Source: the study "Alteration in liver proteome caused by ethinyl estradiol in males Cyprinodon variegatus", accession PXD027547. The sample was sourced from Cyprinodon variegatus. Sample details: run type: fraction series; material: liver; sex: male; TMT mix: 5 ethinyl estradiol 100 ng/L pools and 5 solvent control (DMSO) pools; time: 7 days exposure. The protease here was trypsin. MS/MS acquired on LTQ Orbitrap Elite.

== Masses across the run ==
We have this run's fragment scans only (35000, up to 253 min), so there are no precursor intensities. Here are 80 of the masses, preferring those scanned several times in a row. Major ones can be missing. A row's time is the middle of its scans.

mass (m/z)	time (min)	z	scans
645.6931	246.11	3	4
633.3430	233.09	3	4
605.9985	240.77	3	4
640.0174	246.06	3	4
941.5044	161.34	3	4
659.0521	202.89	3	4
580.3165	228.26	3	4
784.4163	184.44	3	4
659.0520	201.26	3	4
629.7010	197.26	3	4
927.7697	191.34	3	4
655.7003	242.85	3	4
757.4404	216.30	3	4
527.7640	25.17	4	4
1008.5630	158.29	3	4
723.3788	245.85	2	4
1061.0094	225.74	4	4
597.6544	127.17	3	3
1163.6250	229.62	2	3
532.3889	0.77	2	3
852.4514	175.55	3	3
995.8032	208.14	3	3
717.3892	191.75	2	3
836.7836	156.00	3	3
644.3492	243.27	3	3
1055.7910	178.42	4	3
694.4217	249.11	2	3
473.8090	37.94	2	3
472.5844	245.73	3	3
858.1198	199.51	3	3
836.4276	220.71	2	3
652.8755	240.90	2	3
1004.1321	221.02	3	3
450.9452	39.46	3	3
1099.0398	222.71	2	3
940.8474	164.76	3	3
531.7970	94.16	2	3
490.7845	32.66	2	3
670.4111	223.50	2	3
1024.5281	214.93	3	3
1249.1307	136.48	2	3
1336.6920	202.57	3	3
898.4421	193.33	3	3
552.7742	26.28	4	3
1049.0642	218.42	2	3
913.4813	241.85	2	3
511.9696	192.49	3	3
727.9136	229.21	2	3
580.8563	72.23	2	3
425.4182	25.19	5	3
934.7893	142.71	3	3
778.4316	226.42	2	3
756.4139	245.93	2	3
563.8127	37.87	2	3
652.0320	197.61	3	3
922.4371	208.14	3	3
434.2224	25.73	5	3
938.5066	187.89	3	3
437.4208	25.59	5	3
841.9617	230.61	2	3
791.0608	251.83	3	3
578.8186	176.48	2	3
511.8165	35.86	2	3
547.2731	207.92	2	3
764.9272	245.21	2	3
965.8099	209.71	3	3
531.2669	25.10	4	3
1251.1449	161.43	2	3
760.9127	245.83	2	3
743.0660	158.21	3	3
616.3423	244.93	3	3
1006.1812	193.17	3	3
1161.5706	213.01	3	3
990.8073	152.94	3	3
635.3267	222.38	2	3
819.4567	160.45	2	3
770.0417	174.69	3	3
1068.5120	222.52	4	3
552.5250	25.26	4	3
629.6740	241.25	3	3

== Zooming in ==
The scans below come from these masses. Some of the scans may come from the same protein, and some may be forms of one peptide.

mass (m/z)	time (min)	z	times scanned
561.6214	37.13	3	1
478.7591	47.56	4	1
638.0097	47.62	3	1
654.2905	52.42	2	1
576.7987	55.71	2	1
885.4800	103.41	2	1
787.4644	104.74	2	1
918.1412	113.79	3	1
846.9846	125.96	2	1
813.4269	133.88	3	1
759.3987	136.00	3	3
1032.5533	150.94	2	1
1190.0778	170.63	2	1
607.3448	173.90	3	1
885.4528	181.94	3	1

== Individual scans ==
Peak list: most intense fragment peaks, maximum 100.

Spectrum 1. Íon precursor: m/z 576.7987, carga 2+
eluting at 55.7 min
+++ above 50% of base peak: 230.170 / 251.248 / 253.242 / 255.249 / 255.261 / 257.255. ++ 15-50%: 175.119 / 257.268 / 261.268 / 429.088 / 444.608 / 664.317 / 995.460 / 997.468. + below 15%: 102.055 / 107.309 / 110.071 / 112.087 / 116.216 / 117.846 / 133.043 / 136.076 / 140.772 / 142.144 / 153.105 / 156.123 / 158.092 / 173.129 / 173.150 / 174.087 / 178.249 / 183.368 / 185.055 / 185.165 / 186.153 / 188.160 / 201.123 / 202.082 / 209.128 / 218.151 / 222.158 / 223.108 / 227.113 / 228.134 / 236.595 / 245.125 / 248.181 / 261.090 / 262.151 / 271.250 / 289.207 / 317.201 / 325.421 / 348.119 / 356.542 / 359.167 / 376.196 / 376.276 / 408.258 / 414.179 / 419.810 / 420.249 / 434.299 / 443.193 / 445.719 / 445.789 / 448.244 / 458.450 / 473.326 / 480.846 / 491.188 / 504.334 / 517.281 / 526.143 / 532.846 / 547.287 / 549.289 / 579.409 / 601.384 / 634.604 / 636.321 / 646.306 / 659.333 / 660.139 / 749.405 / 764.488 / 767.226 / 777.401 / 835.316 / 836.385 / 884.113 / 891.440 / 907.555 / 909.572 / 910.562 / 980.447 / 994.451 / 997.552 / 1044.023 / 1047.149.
Interpreted peaks: imm E 102.06; imm R-NH3 112.09; y1-NH3 158.09; y1 175.12; whole tag 230.17; y2-NH3 245.13; y2 262.15; a1 289.21; b1 317.20; y3-NH3 359.17; y3 376.20; a2 420.25; b2 448.24; a3 549.29; a4 636.32; b4-H2O 646.31; b4 664.32; a5 749.41; b5 777.40; y7 836.39; b6 891.44
Candidates, best first:
1) (tmt)-SMESINSR	high
From: Large ribosomal subunit protein eL30 (A0A3Q2EK31)

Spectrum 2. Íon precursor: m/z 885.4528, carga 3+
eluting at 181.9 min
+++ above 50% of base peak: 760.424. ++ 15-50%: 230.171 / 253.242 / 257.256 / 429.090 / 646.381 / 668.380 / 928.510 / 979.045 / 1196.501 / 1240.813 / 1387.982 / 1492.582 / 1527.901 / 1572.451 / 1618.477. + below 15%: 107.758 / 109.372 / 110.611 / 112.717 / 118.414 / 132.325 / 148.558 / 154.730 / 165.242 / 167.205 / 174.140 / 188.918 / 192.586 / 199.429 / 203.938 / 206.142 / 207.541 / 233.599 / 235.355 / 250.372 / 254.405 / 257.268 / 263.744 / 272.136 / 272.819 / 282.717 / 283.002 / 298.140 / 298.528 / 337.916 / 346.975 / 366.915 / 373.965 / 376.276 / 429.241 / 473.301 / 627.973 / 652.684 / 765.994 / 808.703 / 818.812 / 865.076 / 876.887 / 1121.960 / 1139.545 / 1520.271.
Interpreted peaks: whole tag 230.17; int. PAE 298.14; y1 376.28; b4 646.38; y3 668.38; b5 760.42; b7 928.51
Candidates, best first:
1) (tmt)-MTIANPAELDALMDEAAYEK(tmt)	high
From: Glycine cleavage system H protein (A0A3Q2DQR3)

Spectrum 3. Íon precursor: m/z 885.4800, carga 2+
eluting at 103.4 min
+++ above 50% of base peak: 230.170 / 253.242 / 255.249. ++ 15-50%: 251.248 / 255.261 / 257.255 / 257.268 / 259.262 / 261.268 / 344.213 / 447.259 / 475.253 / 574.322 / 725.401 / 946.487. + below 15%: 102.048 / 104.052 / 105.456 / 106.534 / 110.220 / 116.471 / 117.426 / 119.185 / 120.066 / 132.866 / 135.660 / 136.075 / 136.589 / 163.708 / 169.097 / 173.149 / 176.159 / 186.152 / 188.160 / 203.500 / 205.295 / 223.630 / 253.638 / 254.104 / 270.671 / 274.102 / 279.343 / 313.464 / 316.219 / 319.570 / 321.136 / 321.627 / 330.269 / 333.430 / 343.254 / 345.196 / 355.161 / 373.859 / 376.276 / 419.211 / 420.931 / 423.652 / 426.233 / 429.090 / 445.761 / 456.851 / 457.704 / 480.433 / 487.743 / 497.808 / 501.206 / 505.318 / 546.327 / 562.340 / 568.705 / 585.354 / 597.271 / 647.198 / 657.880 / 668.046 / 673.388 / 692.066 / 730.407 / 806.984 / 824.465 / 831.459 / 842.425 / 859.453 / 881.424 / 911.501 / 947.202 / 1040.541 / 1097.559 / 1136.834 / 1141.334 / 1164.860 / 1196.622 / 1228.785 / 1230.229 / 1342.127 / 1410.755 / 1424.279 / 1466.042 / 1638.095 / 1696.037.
Interpreted peaks: imm M 104.05; imm Y 136.08; whole tag 230.17; int. GES 274.10; a1 316.22; b1 344.21; y1 376.28; a2 447.26; b2 475.25; y2 505.32; a3 546.33; y3 562.34; b3 574.32; b4 673.39; y4 725.40; b5 730.41; y5 824.47; a6 831.46; b6-NH3 842.43; b6 859.45; y6 911.50; b7 946.49; y7 1040.54; y8 1097.56; y9 1196.62
Candidates, best first:
1) (tmt)-NMVVGESVYGEK(tmt)	very high
From: rRNA 2'-O-methyltransferase fibrillarin (A0A3Q2D3R7)

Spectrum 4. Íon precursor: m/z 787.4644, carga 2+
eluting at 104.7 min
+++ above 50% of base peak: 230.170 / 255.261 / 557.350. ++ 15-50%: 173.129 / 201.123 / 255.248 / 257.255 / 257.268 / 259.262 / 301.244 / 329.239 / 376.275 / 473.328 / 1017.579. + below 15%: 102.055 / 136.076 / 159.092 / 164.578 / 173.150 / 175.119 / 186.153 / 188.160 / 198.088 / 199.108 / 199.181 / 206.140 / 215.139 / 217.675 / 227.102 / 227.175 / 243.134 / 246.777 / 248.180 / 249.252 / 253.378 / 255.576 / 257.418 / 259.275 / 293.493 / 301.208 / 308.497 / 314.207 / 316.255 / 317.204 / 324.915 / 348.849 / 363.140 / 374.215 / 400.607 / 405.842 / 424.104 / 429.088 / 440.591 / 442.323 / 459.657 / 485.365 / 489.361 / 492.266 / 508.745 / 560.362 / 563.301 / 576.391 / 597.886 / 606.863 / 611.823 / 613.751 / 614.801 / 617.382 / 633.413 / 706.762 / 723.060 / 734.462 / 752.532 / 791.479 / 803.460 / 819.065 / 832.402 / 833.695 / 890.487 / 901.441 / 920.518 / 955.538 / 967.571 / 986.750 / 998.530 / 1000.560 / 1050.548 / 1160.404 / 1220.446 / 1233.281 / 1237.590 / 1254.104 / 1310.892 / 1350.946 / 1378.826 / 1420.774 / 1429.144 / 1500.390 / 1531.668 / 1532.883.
Interpreted peaks: imm E 102.06; whole tag 230.17; a1 301.24; b1 329.24; y1 376.28; b2 442.32; y2 489.36; b3 557.35; y3 576.39; y4 633.41; y5 734.46; y6 791.48; y7 920.52; b8 998.53; y8-NH3 1000.56; y8 1017.58
Candidates, best first:
1) (tmt)-VLDPEGTGSIK(tmt)	very high
From: Myosin light chain 11 (A0A3Q2FSX3)

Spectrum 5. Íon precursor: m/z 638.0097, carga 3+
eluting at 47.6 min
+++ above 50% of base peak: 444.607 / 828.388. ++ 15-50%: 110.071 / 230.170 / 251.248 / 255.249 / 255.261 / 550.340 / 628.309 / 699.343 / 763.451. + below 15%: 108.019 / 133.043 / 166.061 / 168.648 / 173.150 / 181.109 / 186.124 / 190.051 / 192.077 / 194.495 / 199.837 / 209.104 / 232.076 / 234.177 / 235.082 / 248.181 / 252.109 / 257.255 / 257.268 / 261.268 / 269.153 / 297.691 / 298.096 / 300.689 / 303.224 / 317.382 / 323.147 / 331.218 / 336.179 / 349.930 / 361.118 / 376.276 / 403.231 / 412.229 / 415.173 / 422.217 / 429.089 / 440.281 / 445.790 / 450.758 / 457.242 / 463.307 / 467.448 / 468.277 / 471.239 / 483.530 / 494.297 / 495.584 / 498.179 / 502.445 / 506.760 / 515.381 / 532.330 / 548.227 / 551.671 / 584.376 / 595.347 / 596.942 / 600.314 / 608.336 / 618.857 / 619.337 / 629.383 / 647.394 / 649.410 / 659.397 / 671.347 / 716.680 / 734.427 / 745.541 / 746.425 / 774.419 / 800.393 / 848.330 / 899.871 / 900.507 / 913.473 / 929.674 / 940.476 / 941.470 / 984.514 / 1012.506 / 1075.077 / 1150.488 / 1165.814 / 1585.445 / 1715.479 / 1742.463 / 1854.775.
Interpreted peaks: imm H 110.07; imm C(cam) 133.04; int. AH-CO 181.11; int. AH 209.10; whole tag 230.17; int. C(cam)A 232.08; int. HN 252.11; int. HC(cam) 298.10; a1 303.22; int. AHN 323.15; b1 331.22; int. C(cam)AE 361.12; y1 376.28; int. AHNV 422.22; a2 440.28; y6(2+) 450.76; y2 463.31; b2 468.28; b6(2+) 471.24; int. HC(cam)AE 498.18; b7(2+) 506.76; y3-H2O 532.33; y3 550.34; a3 600.31; b3 628.31; y4 649.41; a4 671.35; b4 699.34; y5-NH3 746.43; y5 763.45; a5 800.39; b5 828.39; y6 900.51; a6 913.47; b6 941.47; a7 984.51; b7 1012.51
Candidates, best first:
1) (tmt)-THC(cam)AEIAHNVSSK(tmt)	very high
From: 60S ribosomal protein L32 (A0A3Q2CX18)

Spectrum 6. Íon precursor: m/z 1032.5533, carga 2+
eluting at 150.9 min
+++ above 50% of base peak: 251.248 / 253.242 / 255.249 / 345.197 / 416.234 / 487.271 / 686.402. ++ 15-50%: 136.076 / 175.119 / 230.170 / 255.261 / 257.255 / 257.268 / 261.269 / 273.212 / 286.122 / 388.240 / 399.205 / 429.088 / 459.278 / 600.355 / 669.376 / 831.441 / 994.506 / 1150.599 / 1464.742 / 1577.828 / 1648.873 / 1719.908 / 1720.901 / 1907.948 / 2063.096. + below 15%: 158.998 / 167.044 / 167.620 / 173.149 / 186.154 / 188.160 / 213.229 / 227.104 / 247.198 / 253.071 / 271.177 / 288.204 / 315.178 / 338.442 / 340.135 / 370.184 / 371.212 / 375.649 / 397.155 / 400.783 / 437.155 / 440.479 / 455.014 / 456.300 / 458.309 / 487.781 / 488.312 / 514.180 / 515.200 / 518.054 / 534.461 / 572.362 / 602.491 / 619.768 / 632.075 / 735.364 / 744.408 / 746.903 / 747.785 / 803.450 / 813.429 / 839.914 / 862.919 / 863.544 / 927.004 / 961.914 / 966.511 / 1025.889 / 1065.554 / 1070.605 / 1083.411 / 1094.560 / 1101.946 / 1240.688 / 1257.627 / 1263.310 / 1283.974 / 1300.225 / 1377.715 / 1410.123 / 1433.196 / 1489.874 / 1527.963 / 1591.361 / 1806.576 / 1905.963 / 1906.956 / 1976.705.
Interpreted peaks: none
Candidates, best first: unidentified

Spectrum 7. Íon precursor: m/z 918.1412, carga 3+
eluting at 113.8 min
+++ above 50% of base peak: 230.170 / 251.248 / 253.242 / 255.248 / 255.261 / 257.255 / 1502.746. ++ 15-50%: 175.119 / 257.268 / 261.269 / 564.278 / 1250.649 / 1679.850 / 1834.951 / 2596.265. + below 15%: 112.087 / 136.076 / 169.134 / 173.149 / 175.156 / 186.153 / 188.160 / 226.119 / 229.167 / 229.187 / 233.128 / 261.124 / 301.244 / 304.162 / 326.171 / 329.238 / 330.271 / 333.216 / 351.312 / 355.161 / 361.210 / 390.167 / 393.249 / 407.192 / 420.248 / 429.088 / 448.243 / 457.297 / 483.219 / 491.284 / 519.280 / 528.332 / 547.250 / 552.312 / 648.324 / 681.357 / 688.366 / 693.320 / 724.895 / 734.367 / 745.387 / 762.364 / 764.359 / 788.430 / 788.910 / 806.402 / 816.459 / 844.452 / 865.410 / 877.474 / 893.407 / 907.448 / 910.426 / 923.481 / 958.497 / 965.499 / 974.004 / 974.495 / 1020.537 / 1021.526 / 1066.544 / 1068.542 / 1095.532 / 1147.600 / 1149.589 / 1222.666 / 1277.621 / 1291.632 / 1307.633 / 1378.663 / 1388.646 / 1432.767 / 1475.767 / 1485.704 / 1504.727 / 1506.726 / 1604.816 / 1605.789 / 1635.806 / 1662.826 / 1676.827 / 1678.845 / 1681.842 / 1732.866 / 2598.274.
Interpreted peaks: imm R-NH3 112.09; imm Y 136.08; y1 175.12; whole tag 230.17; y2 304.16; a1 333.22; int. PQE 355.16; b1 361.21; int. EPY 390.17; a2 420.25; b2 448.24; int. PQEQ 483.22; a3 491.28; b3 519.28; y4-NH3 547.25; y4 564.28; b4 648.32; y5 693.32; a5 734.37; b5 762.36; y6 806.40; a6 865.41; b6 893.41; y7 907.45; b12(2+) 923.48; b13-NH3(2+) 965.50; b13(2+) 974.00; y8 1020.54; a7 1222.67; b7 1250.65; b9 1475.77; y12 1502.75; b10 1604.82; b11 1732.87
Candidates, best first:
1) (tmt)-MSAENMK(tmt)PQEQLTLEPYER	very high
From: rRNA 2'-O-methyltransferase fibrillarin (A0A3Q2D3R7)
Apparently also in the isolation window: (tmt)-VQAC(cam)GVNPVETYIR/2 at m/z 917.99, with b2 457.30; b3 528.33; y4 552.31; y5 681.36; b4 688.37; b5 745.39; b6 844.45; y7 877.47; b7 958.50; y11 1307.63; y13 1506.73

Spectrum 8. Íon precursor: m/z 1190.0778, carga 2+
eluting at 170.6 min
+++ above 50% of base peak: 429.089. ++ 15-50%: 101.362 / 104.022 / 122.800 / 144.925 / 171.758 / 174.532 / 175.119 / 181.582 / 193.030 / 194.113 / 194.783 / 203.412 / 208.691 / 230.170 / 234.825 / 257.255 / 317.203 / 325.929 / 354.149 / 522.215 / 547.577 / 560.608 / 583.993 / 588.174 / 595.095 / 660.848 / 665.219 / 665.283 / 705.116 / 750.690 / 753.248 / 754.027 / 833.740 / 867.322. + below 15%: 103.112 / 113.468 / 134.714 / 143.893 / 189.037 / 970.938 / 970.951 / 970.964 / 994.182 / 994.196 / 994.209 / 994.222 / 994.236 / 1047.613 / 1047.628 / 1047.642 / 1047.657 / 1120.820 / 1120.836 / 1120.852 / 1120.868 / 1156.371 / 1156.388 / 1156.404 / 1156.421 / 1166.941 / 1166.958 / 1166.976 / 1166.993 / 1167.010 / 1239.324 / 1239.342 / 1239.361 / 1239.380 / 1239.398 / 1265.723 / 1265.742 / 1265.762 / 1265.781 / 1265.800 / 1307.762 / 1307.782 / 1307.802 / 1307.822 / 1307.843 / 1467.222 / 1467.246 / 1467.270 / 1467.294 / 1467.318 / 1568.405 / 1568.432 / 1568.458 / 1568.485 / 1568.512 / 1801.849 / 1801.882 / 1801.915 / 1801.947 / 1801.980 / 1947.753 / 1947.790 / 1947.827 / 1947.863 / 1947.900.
Interpreted peaks: none
Candidates, best first: no reliable match

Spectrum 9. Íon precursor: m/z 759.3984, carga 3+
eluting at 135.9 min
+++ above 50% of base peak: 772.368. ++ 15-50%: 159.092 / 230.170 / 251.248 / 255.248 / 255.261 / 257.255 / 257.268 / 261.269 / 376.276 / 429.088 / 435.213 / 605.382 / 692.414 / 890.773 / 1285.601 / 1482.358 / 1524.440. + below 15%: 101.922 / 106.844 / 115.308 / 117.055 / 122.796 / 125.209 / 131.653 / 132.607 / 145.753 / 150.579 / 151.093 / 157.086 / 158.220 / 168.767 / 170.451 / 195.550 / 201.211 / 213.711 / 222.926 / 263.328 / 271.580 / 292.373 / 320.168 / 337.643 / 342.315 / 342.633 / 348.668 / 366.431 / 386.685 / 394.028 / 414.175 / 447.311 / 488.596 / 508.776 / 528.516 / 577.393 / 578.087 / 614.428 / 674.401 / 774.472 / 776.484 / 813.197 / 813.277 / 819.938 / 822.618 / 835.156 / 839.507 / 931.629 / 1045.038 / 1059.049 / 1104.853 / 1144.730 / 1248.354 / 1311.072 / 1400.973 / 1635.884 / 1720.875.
Interpreted peaks: imm W 159.09; whole tag 230.17; y1 376.28; y2 447.31; y4 605.38; y5-H2O 674.40; y5 692.41; b6 772.37; b11 1285.60
Candidates, best first:
1) (tmt)-DGPASDPITSDIWSGTAK(tmt)	high
From: Epsin 1a (A0A3Q2FC92)

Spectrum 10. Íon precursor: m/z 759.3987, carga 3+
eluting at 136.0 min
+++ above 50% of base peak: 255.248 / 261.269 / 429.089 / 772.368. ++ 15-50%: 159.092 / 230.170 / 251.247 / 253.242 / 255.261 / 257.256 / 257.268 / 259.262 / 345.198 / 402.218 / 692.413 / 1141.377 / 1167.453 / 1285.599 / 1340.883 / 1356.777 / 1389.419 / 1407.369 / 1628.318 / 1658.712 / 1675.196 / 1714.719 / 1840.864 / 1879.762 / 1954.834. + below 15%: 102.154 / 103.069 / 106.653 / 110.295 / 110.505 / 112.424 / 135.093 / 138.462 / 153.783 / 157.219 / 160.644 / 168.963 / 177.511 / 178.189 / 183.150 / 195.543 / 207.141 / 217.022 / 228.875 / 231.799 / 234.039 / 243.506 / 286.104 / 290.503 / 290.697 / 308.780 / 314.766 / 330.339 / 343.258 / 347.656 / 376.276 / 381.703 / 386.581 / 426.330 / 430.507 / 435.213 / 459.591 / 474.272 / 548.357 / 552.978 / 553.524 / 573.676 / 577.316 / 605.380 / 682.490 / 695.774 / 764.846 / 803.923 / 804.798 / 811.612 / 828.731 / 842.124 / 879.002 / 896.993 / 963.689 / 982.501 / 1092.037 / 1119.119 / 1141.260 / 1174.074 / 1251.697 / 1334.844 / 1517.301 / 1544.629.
The same precursor as scan 9 and at about the same time. The peaks in common include that scan's b6, b11, y1, y4 and y5.
Interpreted peaks: imm W 159.09; whole tag 230.17; b1 345.20; y1 376.28; b2 402.22; y3 548.36; y4 605.38; y5 692.41; b6 772.37; b8 982.50; b11 1285.60
Candidates, best first:
1) (tmt)-DGPASDPITSDIWSGTAK(tmt)	very high
From: Epsin 1a (A0A3Q2FC92)

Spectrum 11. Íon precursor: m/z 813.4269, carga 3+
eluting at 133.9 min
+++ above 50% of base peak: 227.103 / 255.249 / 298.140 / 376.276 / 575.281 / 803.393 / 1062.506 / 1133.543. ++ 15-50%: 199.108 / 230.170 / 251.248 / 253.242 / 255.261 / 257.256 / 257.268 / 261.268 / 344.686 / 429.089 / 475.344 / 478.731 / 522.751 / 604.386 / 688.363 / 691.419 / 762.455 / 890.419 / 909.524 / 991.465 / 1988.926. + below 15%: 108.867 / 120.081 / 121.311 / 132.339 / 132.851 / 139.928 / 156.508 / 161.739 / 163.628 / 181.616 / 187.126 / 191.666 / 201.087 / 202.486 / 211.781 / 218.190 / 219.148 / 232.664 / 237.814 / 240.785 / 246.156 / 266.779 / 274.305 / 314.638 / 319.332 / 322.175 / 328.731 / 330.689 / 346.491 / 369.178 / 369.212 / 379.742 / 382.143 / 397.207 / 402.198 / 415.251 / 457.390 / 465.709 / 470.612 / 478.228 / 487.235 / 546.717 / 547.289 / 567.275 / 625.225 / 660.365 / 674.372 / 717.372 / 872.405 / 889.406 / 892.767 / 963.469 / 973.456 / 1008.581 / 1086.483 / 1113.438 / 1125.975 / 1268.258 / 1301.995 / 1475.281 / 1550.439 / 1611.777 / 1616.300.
Interpreted peaks: imm F 120.08; whole tag 230.17; int. APE 298.14; int. AAPE 369.18; y1 376.28; int. PEAV 397.21; b2 415.25; y2 475.34; a3 547.29; b3 575.28; y3 604.39; a4 660.37; b4 688.36; y4 691.42; y5 762.46; b5 803.39; b6-H2O 872.41; b6 890.42; y6 909.52; b7-H2O 973.46; b7 991.47; b8 1062.51; b9 1133.54
Candidates, best first:
1) (tmt)-ANC(cam)IDSTAAPEAVFASEVK(tmt)	very high
From: rRNA 2'-O-methyltransferase fibrillarin (A0A3Q2D3R7)

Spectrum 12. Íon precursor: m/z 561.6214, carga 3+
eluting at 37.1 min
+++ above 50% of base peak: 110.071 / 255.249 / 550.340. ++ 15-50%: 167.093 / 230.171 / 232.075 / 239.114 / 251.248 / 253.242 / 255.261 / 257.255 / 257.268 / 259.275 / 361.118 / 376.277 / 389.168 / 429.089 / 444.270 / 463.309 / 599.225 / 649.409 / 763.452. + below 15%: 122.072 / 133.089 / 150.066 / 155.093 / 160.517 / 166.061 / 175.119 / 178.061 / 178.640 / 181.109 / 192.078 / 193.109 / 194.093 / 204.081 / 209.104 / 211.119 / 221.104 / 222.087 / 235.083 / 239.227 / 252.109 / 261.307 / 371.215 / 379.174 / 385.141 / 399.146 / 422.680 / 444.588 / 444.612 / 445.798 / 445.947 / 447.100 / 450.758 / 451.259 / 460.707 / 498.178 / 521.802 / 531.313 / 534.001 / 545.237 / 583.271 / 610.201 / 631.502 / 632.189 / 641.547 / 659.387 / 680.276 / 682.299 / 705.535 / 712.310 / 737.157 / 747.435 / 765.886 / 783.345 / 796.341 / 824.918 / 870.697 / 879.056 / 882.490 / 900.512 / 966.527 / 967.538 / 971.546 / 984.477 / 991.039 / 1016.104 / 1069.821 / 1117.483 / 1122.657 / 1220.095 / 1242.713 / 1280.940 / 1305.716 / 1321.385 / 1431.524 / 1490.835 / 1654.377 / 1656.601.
Relative to scan 5, the neutral mass is about 229.16 Da lighter. Shared peaks include scan 5's y1, y2, y3, y4, y5, y6 and y6(2+). Shifted by that mass: that scan's b2 to 239.11, b3 to 399.15, b5 to 599.23, b6 to 712.31, b7 to 783.35.
Interpreted peaks: imm H 110.07; a2 211.12; b2-H2O 221.10; whole tag 230.17; b2 239.11; int. C(cam)AE 361.12; y1 376.28; b3 399.15; y6(2+) 450.76; b8(2+) 460.71; y2 463.31; int. HC(cam)AE 498.18; y3 550.34; b5 599.23; y4 649.41; b6 712.31; y5 763.45; b7 783.35; y6 900.51; y7 971.55
Candidates, best first:
1) THC(cam)AEIAHNVSSK(tmt)	very high
From: 60S ribosomal protein L32 (A0A3Q2CX18)

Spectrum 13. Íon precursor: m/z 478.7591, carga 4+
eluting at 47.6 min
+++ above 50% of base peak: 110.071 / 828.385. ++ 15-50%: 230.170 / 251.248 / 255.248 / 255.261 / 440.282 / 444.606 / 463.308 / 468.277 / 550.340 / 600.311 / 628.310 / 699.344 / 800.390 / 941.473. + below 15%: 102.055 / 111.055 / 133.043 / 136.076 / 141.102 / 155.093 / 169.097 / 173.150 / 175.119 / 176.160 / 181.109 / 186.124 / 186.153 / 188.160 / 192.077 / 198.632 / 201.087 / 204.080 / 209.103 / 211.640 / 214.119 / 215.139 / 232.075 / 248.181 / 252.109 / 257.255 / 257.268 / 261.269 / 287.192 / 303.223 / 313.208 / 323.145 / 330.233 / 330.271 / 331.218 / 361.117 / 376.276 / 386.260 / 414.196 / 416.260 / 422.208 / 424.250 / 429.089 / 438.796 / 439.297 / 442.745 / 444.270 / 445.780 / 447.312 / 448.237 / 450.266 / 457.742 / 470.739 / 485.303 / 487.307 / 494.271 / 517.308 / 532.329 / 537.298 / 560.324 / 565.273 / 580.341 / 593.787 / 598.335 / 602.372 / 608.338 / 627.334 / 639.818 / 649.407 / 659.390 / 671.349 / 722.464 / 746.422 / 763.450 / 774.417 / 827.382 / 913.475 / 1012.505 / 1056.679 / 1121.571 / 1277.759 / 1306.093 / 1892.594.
Same neutral mass as scan 5, at another charge and at about the same time. Recurring here: that scan's b5, b6, b7, y1, y2, y3, y4 and y5.
Interpreted peaks: imm E 102.06; imm H 110.07; imm C(cam) 133.04; int. AH-CO 181.11; int. NV-CO 186.12; int. AE 201.09; int. C(cam)A-CO 204.08; int. AH 209.10; int. NV 214.12; whole tag 230.17; int. C(cam)A 232.08; int. HN 252.11; a1 303.22; int. AHN 323.15; b1 331.22; int. C(cam)AE 361.12; y1 376.28; a2 440.28; b2-H2O 450.27; y2 463.31; b2 468.28; y3-H2O 532.33; y3 550.34; y9-H2O(2+) 598.34; a3 600.31; b3 628.31; y4 649.41; a4 671.35; b4 699.34; y5-NH3 746.42; y5 763.45; a5 800.39; b5 828.39; a6 913.48; b6 941.47; b7 1012.51
Candidates, best first:
1) (tmt)-THC(cam)AEIAHNVSSK(tmt)	very high
From: 60S ribosomal protein L32 (A0A3Q2CX18)

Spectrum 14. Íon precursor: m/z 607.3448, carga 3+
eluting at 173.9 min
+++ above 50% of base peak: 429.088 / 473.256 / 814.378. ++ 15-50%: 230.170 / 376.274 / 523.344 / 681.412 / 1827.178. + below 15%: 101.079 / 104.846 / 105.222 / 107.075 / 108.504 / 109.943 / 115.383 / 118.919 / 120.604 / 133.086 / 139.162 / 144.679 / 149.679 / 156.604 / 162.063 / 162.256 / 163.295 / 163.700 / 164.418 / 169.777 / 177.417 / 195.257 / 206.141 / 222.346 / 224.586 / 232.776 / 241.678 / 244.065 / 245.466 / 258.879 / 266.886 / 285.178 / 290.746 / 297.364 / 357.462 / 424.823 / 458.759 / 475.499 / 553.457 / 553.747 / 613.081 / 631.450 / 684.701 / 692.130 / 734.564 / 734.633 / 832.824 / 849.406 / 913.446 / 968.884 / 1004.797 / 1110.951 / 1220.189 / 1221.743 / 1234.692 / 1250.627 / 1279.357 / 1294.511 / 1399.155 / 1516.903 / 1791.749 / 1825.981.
Interpreted peaks: whole tag 230.17; y1 376.27; b3 473.26; y2 523.34; y4 681.41; b6 814.38; b7 913.45
Candidates, best first:
1) (tmt)-GADPEDVILSAFK(tmt)	very high
From: Myosin light chain 11 (A0A3Q2FSX3)

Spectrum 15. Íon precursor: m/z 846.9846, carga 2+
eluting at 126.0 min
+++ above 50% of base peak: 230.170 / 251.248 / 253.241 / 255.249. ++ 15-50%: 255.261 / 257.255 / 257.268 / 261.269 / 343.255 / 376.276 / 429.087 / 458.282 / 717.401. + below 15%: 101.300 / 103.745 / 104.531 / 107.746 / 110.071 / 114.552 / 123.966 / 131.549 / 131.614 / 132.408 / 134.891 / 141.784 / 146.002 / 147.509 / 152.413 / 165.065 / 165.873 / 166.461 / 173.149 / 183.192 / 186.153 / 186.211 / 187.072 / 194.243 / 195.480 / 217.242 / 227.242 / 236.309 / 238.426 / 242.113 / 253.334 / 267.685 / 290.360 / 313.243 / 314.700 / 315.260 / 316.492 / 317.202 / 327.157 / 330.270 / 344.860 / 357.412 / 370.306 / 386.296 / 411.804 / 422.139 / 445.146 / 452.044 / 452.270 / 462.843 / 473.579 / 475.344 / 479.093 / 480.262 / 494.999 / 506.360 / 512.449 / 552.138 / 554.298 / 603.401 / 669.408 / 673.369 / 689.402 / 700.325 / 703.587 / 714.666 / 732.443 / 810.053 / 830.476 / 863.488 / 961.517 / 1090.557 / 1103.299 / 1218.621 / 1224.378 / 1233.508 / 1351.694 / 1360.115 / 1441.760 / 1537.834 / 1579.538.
Interpreted peaks: whole tag 230.17; a1 315.26; b1 343.26; y1 376.28; b2 458.28; y2 475.34; y3 603.40; a5 689.40; b5 717.40; y4 732.44; b6 830.48; y5 863.49; b7 961.52; b8 1090.56; b9 1218.62
Candidates, best first:
1) (tmt)-IDTGTIMEQVK(tmt)	very high
From: Mitochondrial import inner membrane translocase subunit (A0A3Q2DGN6)

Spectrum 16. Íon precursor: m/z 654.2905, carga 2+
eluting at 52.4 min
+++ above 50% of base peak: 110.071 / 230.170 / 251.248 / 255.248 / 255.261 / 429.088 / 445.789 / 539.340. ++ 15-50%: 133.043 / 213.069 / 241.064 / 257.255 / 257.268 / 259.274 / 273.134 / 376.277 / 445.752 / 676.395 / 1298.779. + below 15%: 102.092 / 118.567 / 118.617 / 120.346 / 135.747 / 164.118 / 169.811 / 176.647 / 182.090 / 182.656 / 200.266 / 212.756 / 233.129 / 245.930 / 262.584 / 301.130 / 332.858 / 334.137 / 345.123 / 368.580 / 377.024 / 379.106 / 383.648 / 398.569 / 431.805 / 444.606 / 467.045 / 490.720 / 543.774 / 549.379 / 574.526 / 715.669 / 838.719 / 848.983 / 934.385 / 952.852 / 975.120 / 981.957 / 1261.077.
Interpreted peaks: none
Candidates, best first: no confident match

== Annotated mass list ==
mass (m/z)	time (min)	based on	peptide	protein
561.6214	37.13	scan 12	THC(cam)AEIAHNVSSK(tmt)	60S ribosomal protein L32 (A0A3Q2CX18)
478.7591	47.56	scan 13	(tmt)-THC(cam)AEIAHNVSSK(tmt)	60S ribosomal protein L32 (A0A3Q2CX18)
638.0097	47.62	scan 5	(tmt)-THC(cam)AEIAHNVSSK(tmt)	60S ribosomal protein L32 (A0A3Q2CX18)
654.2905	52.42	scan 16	unknown	-
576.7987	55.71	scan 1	(tmt)-SMESINSR	Large ribosomal subunit protein eL30 (A0A3Q2EK31)
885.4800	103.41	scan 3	(tmt)-NMVVGESVYGEK(tmt)	rRNA 2'-O-methyltransferase fibrillarin (A0A3Q2D3R7)
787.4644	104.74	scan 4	(tmt)-VLDPEGTGSIK(tmt)	Myosin light chain 11 (A0A3Q2FSX3)
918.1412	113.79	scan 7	(tmt)-MSAENMK(tmt)PQEQLTLEPYER	rRNA 2'-O-methyltransferase fibrillarin (A0A3Q2D3R7)
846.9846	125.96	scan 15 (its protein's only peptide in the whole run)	(tmt)-IDTGTIMEQVK(tmt)	Mitochondrial import inner membrane translocase subunit (A0A3Q2DGN6) (rests on one peptide)
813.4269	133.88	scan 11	(tmt)-ANC(cam)IDSTAAPEAVFASEVK(tmt)	rRNA 2'-O-methyltransferase fibrillarin (A0A3Q2D3R7)
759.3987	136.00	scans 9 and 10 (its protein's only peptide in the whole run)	(tmt)-DGPASDPITSDIWSGTAK(tmt)	Epsin 1a (A0A3Q2FC92) (rests on one peptide)
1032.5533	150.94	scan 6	unknown	-
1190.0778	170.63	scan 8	unknown	-
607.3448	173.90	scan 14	(tmt)-GADPEDVILSAFK(tmt)	Myosin light chain 11 (A0A3Q2FSX3)
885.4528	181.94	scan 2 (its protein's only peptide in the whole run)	(tmt)-MTIANPAELDALMDEAAYEK(tmt)	Glycine cleavage system H protein (A0A3Q2DQR3) (rests on one peptide)

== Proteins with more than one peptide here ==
- Scans 3, 7 and 11: 3 peptides of rRNA 2'-O-methyltransferase fibrillarin (A0A3Q2D3R7). These scans cover residues 104-115, 260-278 and 280-298 of its 315 residues.
- Scans 4 and 14: 2 peptides of Myosin light chain 11 (A0A3Q2FSX3). These scans cover residues 95-118 of its 170 residues.